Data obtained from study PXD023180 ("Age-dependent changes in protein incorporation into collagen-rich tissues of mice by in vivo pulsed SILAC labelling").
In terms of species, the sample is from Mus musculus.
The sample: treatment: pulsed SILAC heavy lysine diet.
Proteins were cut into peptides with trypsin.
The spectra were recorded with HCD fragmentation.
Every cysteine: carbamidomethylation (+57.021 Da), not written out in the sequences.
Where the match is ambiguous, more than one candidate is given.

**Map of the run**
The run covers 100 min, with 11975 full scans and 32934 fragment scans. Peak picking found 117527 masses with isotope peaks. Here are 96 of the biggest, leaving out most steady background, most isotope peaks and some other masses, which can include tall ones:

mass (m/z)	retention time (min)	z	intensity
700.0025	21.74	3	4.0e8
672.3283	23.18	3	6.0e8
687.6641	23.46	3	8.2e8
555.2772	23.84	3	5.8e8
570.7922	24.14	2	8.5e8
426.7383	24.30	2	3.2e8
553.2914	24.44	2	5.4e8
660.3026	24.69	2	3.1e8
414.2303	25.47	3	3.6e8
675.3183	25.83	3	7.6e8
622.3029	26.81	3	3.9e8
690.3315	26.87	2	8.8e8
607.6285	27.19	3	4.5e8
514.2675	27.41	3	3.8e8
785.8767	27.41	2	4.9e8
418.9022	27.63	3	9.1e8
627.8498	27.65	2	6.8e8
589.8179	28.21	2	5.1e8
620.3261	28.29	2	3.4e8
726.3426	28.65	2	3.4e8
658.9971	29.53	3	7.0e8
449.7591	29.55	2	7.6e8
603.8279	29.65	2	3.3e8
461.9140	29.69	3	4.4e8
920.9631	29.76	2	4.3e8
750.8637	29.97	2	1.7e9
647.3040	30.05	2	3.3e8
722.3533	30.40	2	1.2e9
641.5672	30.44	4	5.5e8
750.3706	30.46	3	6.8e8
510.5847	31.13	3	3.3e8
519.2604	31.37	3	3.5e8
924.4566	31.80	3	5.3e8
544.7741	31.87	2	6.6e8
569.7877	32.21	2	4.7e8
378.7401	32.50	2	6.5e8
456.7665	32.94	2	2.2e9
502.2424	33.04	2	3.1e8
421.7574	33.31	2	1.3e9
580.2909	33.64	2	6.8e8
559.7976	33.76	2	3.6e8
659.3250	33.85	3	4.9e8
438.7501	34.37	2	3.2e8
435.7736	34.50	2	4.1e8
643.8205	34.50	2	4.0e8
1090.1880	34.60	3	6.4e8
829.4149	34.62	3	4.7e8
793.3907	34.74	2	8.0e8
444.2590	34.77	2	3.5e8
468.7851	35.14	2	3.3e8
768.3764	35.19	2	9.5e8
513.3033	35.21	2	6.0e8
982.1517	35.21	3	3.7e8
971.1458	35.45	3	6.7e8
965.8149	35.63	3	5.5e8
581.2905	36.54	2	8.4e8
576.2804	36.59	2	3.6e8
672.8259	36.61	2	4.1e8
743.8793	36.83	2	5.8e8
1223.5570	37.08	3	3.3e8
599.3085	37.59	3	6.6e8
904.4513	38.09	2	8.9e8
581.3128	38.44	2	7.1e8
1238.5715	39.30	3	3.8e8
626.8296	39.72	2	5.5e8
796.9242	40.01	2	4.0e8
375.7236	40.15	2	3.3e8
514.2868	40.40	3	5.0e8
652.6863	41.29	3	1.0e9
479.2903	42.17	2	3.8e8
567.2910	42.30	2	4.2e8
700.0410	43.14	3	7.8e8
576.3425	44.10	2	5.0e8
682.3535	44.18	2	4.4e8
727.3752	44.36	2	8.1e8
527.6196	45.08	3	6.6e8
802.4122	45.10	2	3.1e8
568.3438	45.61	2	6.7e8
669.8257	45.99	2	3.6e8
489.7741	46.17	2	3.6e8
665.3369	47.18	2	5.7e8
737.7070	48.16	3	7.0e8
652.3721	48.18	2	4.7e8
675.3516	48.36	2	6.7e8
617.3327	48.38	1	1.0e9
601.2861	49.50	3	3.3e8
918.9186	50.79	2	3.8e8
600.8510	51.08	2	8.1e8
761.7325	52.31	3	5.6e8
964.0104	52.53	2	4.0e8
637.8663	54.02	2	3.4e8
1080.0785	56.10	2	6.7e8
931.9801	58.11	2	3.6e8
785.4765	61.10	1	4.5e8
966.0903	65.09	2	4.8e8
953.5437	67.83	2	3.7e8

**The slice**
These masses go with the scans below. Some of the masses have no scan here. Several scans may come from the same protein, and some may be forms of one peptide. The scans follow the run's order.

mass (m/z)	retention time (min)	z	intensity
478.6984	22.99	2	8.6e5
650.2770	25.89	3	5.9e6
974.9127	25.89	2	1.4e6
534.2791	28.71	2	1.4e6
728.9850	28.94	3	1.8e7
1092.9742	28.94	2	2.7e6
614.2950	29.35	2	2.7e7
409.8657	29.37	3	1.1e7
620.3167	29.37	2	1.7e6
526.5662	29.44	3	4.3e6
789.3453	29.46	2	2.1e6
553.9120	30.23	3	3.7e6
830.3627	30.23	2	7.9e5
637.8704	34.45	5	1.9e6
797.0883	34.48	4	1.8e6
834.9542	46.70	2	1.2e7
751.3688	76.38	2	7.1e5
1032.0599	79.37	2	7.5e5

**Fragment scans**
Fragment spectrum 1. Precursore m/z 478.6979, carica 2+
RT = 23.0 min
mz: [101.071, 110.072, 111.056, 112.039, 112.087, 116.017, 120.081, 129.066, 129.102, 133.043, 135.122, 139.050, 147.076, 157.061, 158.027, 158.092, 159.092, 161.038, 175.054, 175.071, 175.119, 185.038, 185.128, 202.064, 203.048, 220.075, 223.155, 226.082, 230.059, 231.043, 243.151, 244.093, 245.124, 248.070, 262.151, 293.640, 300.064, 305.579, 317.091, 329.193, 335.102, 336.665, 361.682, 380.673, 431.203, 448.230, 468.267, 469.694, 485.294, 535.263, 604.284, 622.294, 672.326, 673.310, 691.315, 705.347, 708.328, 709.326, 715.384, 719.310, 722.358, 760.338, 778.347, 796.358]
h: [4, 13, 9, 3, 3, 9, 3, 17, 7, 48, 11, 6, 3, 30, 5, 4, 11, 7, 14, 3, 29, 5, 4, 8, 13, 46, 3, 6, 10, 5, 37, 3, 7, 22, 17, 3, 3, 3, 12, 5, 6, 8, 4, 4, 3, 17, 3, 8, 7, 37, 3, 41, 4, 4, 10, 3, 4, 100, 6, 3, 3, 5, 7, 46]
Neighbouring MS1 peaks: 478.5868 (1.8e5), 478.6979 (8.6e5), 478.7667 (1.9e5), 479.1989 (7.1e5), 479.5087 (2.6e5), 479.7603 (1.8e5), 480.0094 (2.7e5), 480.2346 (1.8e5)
Peptide matches:
1) CSSSSWSR (99%)
Source protein: Basement membrane-specific heparan sulfate proteoglycan core protein (Hspg2, Q05793)
Fragment matches: 112.09: imm R-NH3, 133.04: a1, 147.08: internal-SS-CO, 157.06: internal-SS-H2O, 158.09: y1-NH3, 159.09: imm W, 175.07: internal-SS, 175.12: y1, 220.08: a2, 230.06: b2-H2O, 245.12: y2-NH3, 248.07: b2, 262.15: y2, 317.09: b3-H2O, 335.10: b3, 431.20: y3-NH3, 448.23: y3, 469.69: parent-H2O^2, 535.26: y4, 604.28: y5-H2O, 622.29: y5, 691.32: y6-H2O, 709.33: y6, 778.35: y7-H2O, 796.36: y7

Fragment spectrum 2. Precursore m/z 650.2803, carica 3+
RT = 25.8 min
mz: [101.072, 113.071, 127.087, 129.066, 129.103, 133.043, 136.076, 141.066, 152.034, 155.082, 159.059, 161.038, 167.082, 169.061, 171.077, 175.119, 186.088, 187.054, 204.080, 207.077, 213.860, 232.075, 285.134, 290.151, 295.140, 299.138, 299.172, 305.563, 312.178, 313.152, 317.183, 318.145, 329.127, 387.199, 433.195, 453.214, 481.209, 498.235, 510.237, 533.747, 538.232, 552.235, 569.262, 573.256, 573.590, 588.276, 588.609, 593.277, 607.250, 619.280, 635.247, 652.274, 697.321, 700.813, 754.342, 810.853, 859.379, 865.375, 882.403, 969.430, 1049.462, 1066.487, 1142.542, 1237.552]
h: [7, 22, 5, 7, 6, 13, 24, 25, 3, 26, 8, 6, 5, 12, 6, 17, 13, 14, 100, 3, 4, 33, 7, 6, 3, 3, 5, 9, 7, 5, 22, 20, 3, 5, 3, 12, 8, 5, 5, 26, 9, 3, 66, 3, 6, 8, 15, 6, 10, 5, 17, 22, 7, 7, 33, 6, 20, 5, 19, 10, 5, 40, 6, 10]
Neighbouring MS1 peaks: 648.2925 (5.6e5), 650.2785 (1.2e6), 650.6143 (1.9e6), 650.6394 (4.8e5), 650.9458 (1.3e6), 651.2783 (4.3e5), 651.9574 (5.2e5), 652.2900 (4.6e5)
Peptide matches:
1) CAPGYYGNPSQGQPCHR (99%)
Source protein: Basement membrane-specific heparan sulfate proteoglycan core protein (Hspg2, Q05793)
Fragment matches: 101.07: imm Q, 127.09: internal-PG-CO, 133.04: a1, 136.08: imm Y, 155.08: internal-PG, 175.12: y1, 186.09: internal-QG, 204.08: a2, 232.08: b2, 285.13: y4^2, 295.14: internal-PSQ-H2O, 312.18: y2, 313.15: internal-PSQ, 318.15: internal-PGY, 329.13: b3, 433.20: y7-NH3^2, 481.21: internal-PGYY, 498.24: internal-PSQGQ, 533.75: y9^2, 538.23: internal-PGYYG, 552.24: y4-NH3, 569.26: y4, 573.26: y15^3, 619.28: y11^2, 652.27: internal-PGYYGN, 697.32: y5, 700.81: y12^2, 754.34: y6, 810.85: y14^2, 859.38: y15^2, 865.38: y7-NH3, 882.40: y7, 969.43: y8, 1049.46: y9-NH3, 1066.49: y9, 1237.55: y11

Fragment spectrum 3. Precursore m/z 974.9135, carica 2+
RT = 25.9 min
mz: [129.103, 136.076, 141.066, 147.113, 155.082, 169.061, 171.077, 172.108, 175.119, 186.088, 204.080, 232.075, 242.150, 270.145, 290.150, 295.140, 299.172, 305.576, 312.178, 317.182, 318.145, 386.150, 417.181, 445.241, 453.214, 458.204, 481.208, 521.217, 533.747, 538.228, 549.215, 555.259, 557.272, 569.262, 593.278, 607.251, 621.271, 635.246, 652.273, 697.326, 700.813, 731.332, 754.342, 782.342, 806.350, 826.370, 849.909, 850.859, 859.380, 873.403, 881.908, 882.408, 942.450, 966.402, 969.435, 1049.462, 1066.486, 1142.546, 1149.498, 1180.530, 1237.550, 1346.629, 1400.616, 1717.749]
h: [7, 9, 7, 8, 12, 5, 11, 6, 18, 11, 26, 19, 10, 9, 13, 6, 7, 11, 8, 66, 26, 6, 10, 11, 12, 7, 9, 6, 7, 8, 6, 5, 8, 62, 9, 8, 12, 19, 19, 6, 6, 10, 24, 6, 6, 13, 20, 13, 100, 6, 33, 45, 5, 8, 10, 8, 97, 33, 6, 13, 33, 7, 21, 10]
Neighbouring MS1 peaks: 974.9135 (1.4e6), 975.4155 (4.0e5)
Same neutral mass as scan 2, at another charge and at about the same time. Shared peaks include scan 2's y6, y7, y8, y9, y9^2, y11, y12^2 and y15^2.
Peptide matches:
1) CAPGYYGNPSQGQPCHR (99%)
Source protein: Basement membrane-specific heparan sulfate proteoglycan core protein (Hspg2, Q05793)
Fragment matches: 136.08: imm Y, 155.08: internal-PG, 175.12: y1, 186.09: internal-QG, 204.08: a2, 232.08: b2, 312.18: y2, 318.15: internal-PGY, 386.15: b4, 481.21: internal-PGYY, 521.22: a5, 533.75: y9^2, 538.23: internal-PGYYG, 549.22: b5, 569.26: y4, 652.27: internal-PGYYGN, 697.33: y5, 700.81: y12^2, 754.34: y6, 782.34: y13^2, 850.86: y15-NH3^2, 859.38: y15^2, 882.41: y7, 966.40: parent-NH3^2, 969.44: y8, 1049.46: y9-NH3, 1066.49: y9, 1180.53: y10, 1237.55: y11, 1400.62: y12, 1717.75: y15

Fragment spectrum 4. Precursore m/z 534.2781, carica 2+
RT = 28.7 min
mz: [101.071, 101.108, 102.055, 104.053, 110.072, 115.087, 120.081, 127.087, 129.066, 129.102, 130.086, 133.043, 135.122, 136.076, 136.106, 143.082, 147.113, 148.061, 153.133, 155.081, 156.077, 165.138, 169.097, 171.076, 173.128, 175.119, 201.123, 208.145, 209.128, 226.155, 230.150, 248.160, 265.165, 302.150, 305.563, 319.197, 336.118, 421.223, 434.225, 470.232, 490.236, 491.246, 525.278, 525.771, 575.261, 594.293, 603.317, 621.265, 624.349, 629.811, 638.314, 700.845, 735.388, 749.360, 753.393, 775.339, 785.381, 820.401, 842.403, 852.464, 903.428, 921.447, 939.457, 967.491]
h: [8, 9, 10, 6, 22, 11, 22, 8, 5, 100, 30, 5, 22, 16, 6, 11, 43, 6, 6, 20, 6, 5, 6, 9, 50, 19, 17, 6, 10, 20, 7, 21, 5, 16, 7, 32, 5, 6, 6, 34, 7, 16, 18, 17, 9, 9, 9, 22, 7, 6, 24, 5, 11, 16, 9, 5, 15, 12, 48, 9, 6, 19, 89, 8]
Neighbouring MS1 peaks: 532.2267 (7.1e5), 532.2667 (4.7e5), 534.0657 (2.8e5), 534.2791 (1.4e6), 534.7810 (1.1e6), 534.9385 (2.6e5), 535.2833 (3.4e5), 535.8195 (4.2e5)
Peptide matches:
1) KPGFFGDATK (99%)
Source protein: Basement membrane-specific heparan sulfate proteoglycan core protein (Hspg2, Q05793)
Fragment matches: 101.11: a1, 120.08: imm F, 127.09: internal-PG-CO, 129.10: y1-H2O, 130.09: y1-NH3, 147.11: y1, 155.08: internal-PG, 208.15: b2-H2O, 209.13: b2-NH3, 226.16: b2, 230.15: y2-H2O, 248.16: y2, 265.17: b3-H2O, 302.15: internal-PGF, 319.20: y3, 434.23: y4, 470.23: y9^2, 491.25: y5, 525.28: parent-H2O^2, 525.77: parent-NH3^2, 621.27: internal-PGFFGD, 638.31: y6, 749.36: b7, 785.38: y7, 820.40: b8, 842.40: y8, 903.43: b9-H2O, 921.45: b9, 939.46: y9

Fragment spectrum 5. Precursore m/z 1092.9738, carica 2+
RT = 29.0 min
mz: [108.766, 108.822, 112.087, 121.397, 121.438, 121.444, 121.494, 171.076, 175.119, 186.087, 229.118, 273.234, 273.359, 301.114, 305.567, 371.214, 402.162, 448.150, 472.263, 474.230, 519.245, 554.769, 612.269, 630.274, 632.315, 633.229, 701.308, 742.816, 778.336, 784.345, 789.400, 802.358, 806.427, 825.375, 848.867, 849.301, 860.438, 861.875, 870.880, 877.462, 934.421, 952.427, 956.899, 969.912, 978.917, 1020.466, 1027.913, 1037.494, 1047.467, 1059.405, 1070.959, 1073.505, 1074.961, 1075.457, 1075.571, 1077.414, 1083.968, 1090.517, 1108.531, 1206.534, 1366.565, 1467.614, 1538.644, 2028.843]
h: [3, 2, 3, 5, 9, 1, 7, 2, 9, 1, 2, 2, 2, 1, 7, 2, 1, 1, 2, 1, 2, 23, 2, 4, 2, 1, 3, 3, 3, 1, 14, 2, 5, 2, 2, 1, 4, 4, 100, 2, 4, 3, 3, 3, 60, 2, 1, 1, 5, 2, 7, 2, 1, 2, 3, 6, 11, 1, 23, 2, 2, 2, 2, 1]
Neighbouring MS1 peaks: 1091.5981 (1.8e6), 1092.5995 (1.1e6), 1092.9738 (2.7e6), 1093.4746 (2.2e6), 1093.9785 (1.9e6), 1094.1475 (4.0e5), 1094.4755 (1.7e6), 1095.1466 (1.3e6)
Peptide matches:
1) LDTDGQATCDACAPGYTGRR (99%)
Source protein: Basement membrane-specific heparan sulfate proteoglycan core protein (Hspg2, Q05793)
Fragment matches: 112.09: imm R-NH3, 175.12: y1, 186.09: internal-GQ, 229.12: b2, 301.11: internal-DGQ, 371.21: y3-NH3, 402.16: internal-TDGQ, 448.15: internal-ATCD, 472.26: y4-NH3, 554.77: y10^2, 630.27: b6, 632.32: internal-PGYTGR, 701.31: b7, 742.82: y13^2, 778.34: y14^2, 784.35: b8-H2O, 789.40: y7-NH3, 802.36: b8, 806.43: y7, 860.44: y8-NH3, 861.88: y16-H2O^2, 870.88: y16^2, 877.46: y8, 969.91: y18-H2O^2, 978.92: y18^2, 1020.47: y9-NH3, 1027.91: y19-NH3^2, 1037.49: y9, 1059.41: b10-H2O, 1077.41: b10, 1083.97: parent-H2O^2, 1090.52: y10-H2O, 1108.53: y10, 1206.53: y11-NH3, 1366.57: y12-NH3, 1467.61: y13-NH3, 1538.64: y14-NH3

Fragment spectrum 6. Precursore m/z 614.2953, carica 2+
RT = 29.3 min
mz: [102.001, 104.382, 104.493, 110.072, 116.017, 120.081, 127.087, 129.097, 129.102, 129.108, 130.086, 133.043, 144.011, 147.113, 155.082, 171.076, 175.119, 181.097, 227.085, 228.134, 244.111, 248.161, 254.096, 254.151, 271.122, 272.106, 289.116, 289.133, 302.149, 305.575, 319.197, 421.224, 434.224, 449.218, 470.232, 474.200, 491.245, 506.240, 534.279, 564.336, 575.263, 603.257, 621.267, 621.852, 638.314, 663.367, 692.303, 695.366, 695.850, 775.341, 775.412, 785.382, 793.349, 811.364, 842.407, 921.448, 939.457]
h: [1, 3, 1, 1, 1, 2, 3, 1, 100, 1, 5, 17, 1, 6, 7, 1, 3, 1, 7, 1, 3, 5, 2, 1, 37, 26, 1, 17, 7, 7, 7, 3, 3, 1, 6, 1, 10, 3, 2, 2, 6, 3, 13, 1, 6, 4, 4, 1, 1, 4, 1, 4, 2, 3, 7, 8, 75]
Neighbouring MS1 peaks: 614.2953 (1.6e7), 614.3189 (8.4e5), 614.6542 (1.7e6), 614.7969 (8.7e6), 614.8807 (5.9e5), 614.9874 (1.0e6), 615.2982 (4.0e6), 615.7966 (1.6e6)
Compared with scan 4, the neutral mass is about 160.03 Da heavier. Shared peaks include that scan's y3, y4, y5, y6, y7, y8, y9 and y9^2.
Peptide matches:
1) CKPGFFGDATK (99%)
Source protein: Basement membrane-specific heparan sulfate proteoglycan core protein (Hspg2, Q05793)
Fragment matches: 120.08: imm F, 127.09: internal-PG-CO, 129.10: y1-H2O, 130.09: y1-NH3, 133.04: a1, 147.11: y1, 155.08: internal-PG, 248.16: y2, 271.12: b2-H2O, 272.11: b2-NH3, 289.13: b2, 302.15: internal-PGF, 319.20: y3, 434.22: y4, 449.22: internal-PGFF, 470.23: y9^2, 491.25: y5, 506.24: internal-PGFFG, 534.28: y10^2, 621.27: internal-PGFFGD, 638.31: y6, 785.38: y7, 842.41: y8, 921.45: y9-H2O, 939.46: y9

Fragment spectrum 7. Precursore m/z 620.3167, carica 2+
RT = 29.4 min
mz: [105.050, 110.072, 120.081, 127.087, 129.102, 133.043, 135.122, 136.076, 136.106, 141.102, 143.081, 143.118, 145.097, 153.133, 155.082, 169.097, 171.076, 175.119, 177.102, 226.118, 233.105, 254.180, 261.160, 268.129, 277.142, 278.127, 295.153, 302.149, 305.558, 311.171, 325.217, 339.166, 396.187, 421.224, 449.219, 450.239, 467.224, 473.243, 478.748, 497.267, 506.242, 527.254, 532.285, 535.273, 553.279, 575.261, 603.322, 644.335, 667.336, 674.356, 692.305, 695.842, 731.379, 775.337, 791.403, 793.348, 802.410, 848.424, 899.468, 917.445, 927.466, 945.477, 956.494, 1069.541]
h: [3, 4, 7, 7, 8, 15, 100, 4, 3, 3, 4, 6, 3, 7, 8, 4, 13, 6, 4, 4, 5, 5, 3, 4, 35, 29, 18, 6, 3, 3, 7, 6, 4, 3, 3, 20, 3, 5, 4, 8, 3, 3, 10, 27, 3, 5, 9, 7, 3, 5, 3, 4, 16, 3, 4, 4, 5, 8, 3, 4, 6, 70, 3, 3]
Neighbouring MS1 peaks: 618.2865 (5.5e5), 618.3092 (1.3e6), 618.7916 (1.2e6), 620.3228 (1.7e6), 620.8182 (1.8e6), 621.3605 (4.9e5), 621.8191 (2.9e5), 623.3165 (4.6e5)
Peptide matches:
1) CK[+6.0201]PGFFGDATK[+6.0201] (99%)
Source protein: Basement membrane-specific heparan sulfate proteoglycan core protein (Hspg2, Q05793)
Fragment matches: 120.08: imm F, 133.04: a1, 135.12: y1-H2O, 136.11: y1-NH3, 153.13: y1, 254.18: y2, 277.14: b2-H2O, 278.13: b2-NH3, 295.15: b2, 302.15: internal-PGF, 325.22: y3, 449.22: internal-PGFF, 473.24: y9^2, 497.27: y5, 506.24: internal-PGFFG, 644.34: y6, 791.40: y7, 848.42: y8, 927.47: y9-H2O, 945.48: y9

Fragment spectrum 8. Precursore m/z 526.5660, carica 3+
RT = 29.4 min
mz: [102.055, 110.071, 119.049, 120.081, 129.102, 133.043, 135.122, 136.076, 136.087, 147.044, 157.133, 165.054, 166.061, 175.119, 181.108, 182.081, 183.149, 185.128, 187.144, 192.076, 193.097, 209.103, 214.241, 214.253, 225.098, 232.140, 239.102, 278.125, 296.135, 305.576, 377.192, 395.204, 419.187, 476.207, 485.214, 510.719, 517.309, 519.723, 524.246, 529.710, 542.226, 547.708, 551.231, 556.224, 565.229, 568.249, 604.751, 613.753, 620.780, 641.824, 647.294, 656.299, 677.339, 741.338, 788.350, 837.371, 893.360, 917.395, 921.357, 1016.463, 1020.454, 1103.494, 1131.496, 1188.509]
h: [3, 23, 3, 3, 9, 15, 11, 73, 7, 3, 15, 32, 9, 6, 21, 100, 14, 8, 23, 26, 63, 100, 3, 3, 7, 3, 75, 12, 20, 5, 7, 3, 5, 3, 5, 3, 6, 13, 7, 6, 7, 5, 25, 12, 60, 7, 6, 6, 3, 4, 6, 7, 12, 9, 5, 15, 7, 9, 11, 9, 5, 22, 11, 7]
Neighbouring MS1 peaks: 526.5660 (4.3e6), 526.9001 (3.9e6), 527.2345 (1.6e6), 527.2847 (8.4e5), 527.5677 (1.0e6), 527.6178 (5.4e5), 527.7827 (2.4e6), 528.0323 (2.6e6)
Peptide matches:
1) AHSVEECRCPIGY (99%)
Source protein: Basement membrane-specific heparan sulfate proteoglycan core protein (Hspg2, Q05793)
Fragment matches: 102.06: imm E, 110.07: imm H, 133.04: imm C(cam), 136.08: imm Y, 181.11: a2, 182.08: y1, 209.10: b2, 225.10: internal-HS, 239.10: y2, 278.13: b3-H2O, 296.14: b3, 377.19: b4-H2O, 395.20: b4, 476.21: b8-H2O^2, 485.21: b8^2, 524.25: b5, 556.22: b9-H2O^2, 565.23: b9^2, 604.75: b10-H2O^2, 613.75: b10^2

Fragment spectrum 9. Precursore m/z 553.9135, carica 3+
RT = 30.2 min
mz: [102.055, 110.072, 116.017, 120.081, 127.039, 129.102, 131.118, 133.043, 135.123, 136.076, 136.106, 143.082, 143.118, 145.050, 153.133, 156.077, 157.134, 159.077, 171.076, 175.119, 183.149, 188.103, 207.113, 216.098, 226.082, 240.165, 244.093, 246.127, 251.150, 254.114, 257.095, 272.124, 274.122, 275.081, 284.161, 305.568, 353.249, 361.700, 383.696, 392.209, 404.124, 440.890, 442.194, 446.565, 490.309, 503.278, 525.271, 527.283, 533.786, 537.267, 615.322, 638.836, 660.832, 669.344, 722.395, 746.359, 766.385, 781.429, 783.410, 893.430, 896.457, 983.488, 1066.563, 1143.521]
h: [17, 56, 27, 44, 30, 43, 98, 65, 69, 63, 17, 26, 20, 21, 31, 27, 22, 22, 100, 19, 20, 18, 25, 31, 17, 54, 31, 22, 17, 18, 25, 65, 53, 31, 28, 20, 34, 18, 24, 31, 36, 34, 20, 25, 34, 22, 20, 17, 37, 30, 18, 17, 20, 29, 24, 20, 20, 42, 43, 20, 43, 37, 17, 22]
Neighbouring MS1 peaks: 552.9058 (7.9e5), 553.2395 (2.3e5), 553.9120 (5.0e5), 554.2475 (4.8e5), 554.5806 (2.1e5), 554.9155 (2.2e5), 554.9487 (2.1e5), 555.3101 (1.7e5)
Peptide matches:
1) LCNECSDGSFHLSK[+6.0201] (99%)
Source protein: Basement membrane-specific heparan sulfate proteoglycan core protein (Hspg2, Q05793)
Fragment matches: 102.06: imm E, 110.07: imm H, 120.08: imm F, 133.04: imm C(cam), 135.12: y1-H2O, 136.11: y1-NH3, 153.13: y1, 240.17: y2, 246.13: a2, 274.12: b2, 353.25: y3, 404.12: internal-CNE, 490.31: y4, 781.43: y7, 896.46: y8, 983.49: y9, 1143.52: y10

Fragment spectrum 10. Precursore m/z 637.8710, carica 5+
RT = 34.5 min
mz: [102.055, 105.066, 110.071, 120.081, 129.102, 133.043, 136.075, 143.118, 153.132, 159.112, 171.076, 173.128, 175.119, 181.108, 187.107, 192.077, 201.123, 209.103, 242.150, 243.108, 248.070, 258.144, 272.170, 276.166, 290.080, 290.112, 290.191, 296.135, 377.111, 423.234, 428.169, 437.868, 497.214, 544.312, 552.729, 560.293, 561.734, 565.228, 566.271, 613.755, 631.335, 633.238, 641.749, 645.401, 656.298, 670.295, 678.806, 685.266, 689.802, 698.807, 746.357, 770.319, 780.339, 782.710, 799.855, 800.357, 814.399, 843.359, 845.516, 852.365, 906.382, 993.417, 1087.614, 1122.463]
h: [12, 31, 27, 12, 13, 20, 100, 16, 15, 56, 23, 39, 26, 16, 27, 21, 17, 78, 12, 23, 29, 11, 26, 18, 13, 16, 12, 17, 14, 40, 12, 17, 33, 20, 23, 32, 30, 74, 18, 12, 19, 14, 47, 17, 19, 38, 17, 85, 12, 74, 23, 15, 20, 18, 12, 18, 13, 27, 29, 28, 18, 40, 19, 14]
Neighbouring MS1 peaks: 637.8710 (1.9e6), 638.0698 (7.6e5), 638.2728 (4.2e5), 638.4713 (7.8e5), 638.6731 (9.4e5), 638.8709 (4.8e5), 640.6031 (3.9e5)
Relative to scan 8, this peptide measures about 1607.64 Da heavier. Shared peaks include that scan's b2, b3, b9^2 and b10^2.
Peptide matches:
1) AHSVEECRCPIGYSGLSCESCDAHFTR (99%)
Source protein: Basement membrane-specific heparan sulfate proteoglycan core protein (Hspg2, Q05793)
Fragment matches: 102.06: imm E, 110.07: imm H, 120.08: imm F, 133.04: imm C(cam), 136.08: imm Y, 159.11: internal-SV-CO, 173.13: internal-LS-CO, 175.12: y1, 181.11: a2, 187.11: internal-SV, 201.12: internal-LS, 209.10: b2, 248.07: internal-SC, 258.14: internal-SGL, 276.17: y2, 290.08: internal-EC, 296.14: b3, 377.11: internal-SCE, 423.23: y3, 428.17: y10^3, 497.21: y8^2, 552.73: y9-H2O^2, 560.29: y4, 561.73: y9^2, 565.23: b9^2, 613.76: b10^2, 631.34: y5, 633.24: y10-NH3^2, 641.75: y10^2, 670.30: b11^2, 685.27: y11^2, 689.80: b12-H2O^2, 698.81: b12^2, 746.36: y6, 770.32: y13^2, 780.34: b13^2, 843.36: b15-H2O^2, 852.37: b15^2, 906.38: y7, 993.42: y8, 1122.46: y9

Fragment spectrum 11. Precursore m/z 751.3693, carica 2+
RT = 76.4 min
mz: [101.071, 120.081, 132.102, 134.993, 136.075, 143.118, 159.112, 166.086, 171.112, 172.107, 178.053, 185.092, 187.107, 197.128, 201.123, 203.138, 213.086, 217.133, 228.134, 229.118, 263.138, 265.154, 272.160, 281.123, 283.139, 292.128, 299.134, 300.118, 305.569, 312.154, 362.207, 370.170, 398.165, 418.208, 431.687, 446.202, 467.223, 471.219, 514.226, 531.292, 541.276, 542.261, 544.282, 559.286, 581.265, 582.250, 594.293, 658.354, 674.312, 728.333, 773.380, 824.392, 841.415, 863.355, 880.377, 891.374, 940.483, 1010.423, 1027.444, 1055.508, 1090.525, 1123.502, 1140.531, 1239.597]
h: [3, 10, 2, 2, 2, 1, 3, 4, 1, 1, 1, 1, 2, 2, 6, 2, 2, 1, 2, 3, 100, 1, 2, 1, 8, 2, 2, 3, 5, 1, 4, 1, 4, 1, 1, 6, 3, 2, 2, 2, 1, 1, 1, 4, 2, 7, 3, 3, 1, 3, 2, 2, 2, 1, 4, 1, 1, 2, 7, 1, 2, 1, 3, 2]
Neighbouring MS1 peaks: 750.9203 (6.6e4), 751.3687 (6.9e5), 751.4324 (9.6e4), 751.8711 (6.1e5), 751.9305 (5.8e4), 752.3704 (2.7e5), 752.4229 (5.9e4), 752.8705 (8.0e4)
Peptide matches:
1) DPSPGQPSNFIVPF (99%)
Source protein: Basement membrane-specific heparan sulfate proteoglycan core protein (Hspg2, Q05793)
Fragment matches: 101.07: imm Q, 120.08: imm F, 166.09: y1, 185.09: a2, 197.13: internal-VP, 213.09: b2, 263.14: y2, 281.12: internal-PSN-H2O, 283.14: internal-PGQ, 299.13: internal-PSN, 300.12: b3, 362.21: y3, 370.17: internal-SPGQ, 446.20: internal-PSNF, 467.22: internal-PSPGQ, 559.29: internal-PSNFI, 581.27: internal-PGQPSN, 582.25: b6, 658.35: internal-PSNFIV, 863.36: b9-NH3, 880.38: b9, 1010.42: b10-NH3, 1027.44: b10, 1123.50: b11-NH3, 1140.53: b11, 1239.60: b12

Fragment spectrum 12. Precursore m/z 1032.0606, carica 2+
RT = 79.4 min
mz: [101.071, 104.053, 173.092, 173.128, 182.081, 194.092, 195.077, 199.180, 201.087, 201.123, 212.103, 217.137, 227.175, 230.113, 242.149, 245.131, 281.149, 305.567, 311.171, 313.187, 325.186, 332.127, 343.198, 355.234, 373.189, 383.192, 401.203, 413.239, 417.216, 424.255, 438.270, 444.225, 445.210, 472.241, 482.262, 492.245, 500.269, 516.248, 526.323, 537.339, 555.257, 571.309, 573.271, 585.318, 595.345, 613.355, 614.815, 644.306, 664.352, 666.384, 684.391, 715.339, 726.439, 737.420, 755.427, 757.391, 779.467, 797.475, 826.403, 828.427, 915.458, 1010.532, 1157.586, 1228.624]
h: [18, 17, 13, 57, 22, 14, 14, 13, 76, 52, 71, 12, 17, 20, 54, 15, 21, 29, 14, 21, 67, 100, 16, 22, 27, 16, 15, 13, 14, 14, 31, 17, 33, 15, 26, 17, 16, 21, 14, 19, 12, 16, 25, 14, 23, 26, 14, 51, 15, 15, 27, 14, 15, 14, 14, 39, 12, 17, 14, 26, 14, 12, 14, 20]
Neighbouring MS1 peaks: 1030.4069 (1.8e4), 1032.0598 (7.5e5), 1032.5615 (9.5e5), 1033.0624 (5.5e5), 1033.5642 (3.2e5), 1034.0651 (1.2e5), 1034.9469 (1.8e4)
Peptide matches:
1) AEMLQALASLEAVLLQTVY (99%)
Source protein: Basement membrane-specific heparan sulfate proteoglycan core protein (Hspg2, Q05793)
Fragment matches: 101.07: imm Q, 104.05: imm M, 173.09: a2, 182.08: y1, 201.09: b2, 281.15: y2, 313.19: internal-LQA, 325.19: internal-LQT-H2O, 332.13: b3, 343.20: internal-LQT, 355.23: internal-LLQ, 373.19: internal-MLQ, 401.20: internal-ASLE, 413.24: internal-LEAV, 417.22: a4, 444.23: internal-MLQA, 445.21: b4, 492.25: y4-H2O, 555.26: b5-H2O, 573.27: b5, 644.31: b6, 757.39: b7, 828.43: b8, 915.46: b9, 1010.53: b10-H2O, 1157.59: b11, 1228.62: b12

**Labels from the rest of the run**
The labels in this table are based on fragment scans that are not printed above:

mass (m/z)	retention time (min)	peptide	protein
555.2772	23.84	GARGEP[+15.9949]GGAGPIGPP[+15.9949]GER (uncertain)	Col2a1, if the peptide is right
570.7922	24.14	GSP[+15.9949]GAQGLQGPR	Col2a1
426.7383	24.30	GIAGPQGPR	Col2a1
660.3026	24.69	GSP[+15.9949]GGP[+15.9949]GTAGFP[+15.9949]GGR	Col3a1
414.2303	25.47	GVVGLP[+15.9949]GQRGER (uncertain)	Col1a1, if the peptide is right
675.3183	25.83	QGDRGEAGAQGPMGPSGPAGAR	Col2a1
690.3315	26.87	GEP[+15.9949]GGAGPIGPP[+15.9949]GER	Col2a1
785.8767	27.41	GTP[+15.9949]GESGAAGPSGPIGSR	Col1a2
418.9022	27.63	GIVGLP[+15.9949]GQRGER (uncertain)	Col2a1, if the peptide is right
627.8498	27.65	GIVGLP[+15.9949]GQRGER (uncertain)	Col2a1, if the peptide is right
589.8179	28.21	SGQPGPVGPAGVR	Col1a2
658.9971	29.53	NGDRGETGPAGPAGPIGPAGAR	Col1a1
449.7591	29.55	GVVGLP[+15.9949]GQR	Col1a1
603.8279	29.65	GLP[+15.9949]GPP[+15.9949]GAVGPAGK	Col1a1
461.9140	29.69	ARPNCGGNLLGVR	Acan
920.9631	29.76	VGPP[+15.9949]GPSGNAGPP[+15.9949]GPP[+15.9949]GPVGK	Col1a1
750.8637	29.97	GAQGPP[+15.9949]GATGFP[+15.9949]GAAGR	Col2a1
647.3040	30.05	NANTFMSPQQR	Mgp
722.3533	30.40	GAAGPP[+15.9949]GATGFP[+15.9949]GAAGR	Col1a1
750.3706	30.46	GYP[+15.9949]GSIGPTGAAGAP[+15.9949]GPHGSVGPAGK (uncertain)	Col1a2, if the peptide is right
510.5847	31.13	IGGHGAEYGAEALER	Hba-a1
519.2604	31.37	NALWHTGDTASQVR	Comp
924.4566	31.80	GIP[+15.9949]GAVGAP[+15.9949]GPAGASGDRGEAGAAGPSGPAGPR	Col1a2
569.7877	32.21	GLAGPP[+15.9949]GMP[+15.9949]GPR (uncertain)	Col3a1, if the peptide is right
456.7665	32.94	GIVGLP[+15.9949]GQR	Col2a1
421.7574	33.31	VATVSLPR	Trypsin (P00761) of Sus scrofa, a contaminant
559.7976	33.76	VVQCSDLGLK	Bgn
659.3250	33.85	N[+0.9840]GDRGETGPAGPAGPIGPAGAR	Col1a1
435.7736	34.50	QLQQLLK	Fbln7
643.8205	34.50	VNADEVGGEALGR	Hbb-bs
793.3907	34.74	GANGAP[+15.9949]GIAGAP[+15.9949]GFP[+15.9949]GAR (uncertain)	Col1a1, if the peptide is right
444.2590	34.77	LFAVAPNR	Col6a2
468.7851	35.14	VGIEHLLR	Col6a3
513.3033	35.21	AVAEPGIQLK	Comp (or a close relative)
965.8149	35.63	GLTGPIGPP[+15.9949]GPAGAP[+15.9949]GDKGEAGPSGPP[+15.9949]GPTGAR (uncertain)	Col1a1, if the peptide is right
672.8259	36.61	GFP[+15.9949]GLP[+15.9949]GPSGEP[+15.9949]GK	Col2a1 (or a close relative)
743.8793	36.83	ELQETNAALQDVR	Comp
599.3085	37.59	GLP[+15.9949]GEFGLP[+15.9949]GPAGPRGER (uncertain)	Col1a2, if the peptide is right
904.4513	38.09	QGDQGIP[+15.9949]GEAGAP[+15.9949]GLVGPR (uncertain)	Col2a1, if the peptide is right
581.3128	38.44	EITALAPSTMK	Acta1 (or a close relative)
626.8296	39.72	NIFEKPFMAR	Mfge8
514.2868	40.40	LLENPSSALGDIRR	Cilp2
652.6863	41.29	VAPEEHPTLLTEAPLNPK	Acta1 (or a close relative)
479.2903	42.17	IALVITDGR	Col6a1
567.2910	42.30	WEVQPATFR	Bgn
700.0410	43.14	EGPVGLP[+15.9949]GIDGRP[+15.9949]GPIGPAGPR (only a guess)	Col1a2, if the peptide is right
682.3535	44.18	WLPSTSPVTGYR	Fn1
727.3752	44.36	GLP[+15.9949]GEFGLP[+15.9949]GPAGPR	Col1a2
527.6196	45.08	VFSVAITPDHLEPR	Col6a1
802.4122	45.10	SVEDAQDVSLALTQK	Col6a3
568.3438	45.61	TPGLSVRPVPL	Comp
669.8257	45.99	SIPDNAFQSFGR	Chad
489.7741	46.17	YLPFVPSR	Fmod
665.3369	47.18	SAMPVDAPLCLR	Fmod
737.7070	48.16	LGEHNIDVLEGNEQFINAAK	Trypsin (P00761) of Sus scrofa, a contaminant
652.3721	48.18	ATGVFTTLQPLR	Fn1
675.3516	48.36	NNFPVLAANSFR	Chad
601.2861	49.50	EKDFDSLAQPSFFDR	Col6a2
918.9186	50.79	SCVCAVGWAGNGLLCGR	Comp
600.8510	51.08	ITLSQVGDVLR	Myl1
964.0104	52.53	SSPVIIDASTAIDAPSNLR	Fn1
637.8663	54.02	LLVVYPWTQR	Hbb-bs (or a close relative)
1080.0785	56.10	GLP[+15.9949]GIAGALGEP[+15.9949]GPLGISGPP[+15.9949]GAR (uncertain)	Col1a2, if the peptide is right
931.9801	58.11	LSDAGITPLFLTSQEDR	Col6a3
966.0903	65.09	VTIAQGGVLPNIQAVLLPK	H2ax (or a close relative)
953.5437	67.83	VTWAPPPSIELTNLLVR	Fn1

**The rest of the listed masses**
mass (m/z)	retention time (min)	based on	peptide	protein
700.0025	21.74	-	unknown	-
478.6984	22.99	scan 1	CSSSSWSR	Hspg2
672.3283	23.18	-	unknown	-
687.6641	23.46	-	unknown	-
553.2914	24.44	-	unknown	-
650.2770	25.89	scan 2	CAPGYYGNPSQGQPCHR	Hspg2
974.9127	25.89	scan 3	CAPGYYGNPSQGQPCHR	Hspg2
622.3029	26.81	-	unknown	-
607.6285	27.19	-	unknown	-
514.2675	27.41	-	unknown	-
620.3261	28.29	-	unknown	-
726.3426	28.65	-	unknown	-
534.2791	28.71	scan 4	KPGFFGDATK	Hspg2
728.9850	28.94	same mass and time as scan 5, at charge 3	LDTDGQATCDACAPGYTGRR	Hspg2
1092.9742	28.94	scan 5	LDTDGQATCDACAPGYTGRR	Hspg2
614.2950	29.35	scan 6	CKPGFFGDATK	Hspg2
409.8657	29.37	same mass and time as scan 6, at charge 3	CKPGFFGDATK	Hspg2
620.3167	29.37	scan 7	CK[+6.0201]PGFFGDATK[+6.0201]	Hspg2
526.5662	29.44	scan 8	AHSVEECRCPIGY	Hspg2
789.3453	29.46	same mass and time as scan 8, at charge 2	AHSVEECRCPIGY	Hspg2
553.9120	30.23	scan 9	LCNECSDGSFHLSK[+6.0201]	Hspg2
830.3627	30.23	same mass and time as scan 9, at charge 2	LCNECSDGSFHLSK[+6.0201]	Hspg2
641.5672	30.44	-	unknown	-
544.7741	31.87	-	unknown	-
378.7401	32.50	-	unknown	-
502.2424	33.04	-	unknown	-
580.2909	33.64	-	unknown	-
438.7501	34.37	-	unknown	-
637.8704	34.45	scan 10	AHSVEECRCPIGYSGLSCESCDAHFTR	Hspg2
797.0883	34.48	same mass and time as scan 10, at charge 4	AHSVEECRCPIGYSGLSCESCDAHFTR	Hspg2
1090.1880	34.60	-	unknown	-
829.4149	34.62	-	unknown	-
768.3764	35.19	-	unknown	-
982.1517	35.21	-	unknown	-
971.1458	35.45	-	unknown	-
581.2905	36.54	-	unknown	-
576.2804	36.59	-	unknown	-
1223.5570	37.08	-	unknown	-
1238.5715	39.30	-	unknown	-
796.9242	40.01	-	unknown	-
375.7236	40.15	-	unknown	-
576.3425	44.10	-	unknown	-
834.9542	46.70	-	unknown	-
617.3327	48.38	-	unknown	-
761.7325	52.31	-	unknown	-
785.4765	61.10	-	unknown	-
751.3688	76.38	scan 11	DPSPGQPSNFIVPF	Hspg2
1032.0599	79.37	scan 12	AEMLQALASLEAVLLQTVY	Hspg2

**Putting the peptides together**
- Scans 1, 2, 3, 4, 5, 6, 7, 8, 9, 10, 11 and 12: 10 peptides of Basement membrane-specific heparan sulfate proteoglycan core protein (Hspg2, Q05793). These scans cover residues 680-698, 725-751, 795-805, 831-850, 902-915, 933-940, 1046-1059 and 1249-1265 of its 3707 residues.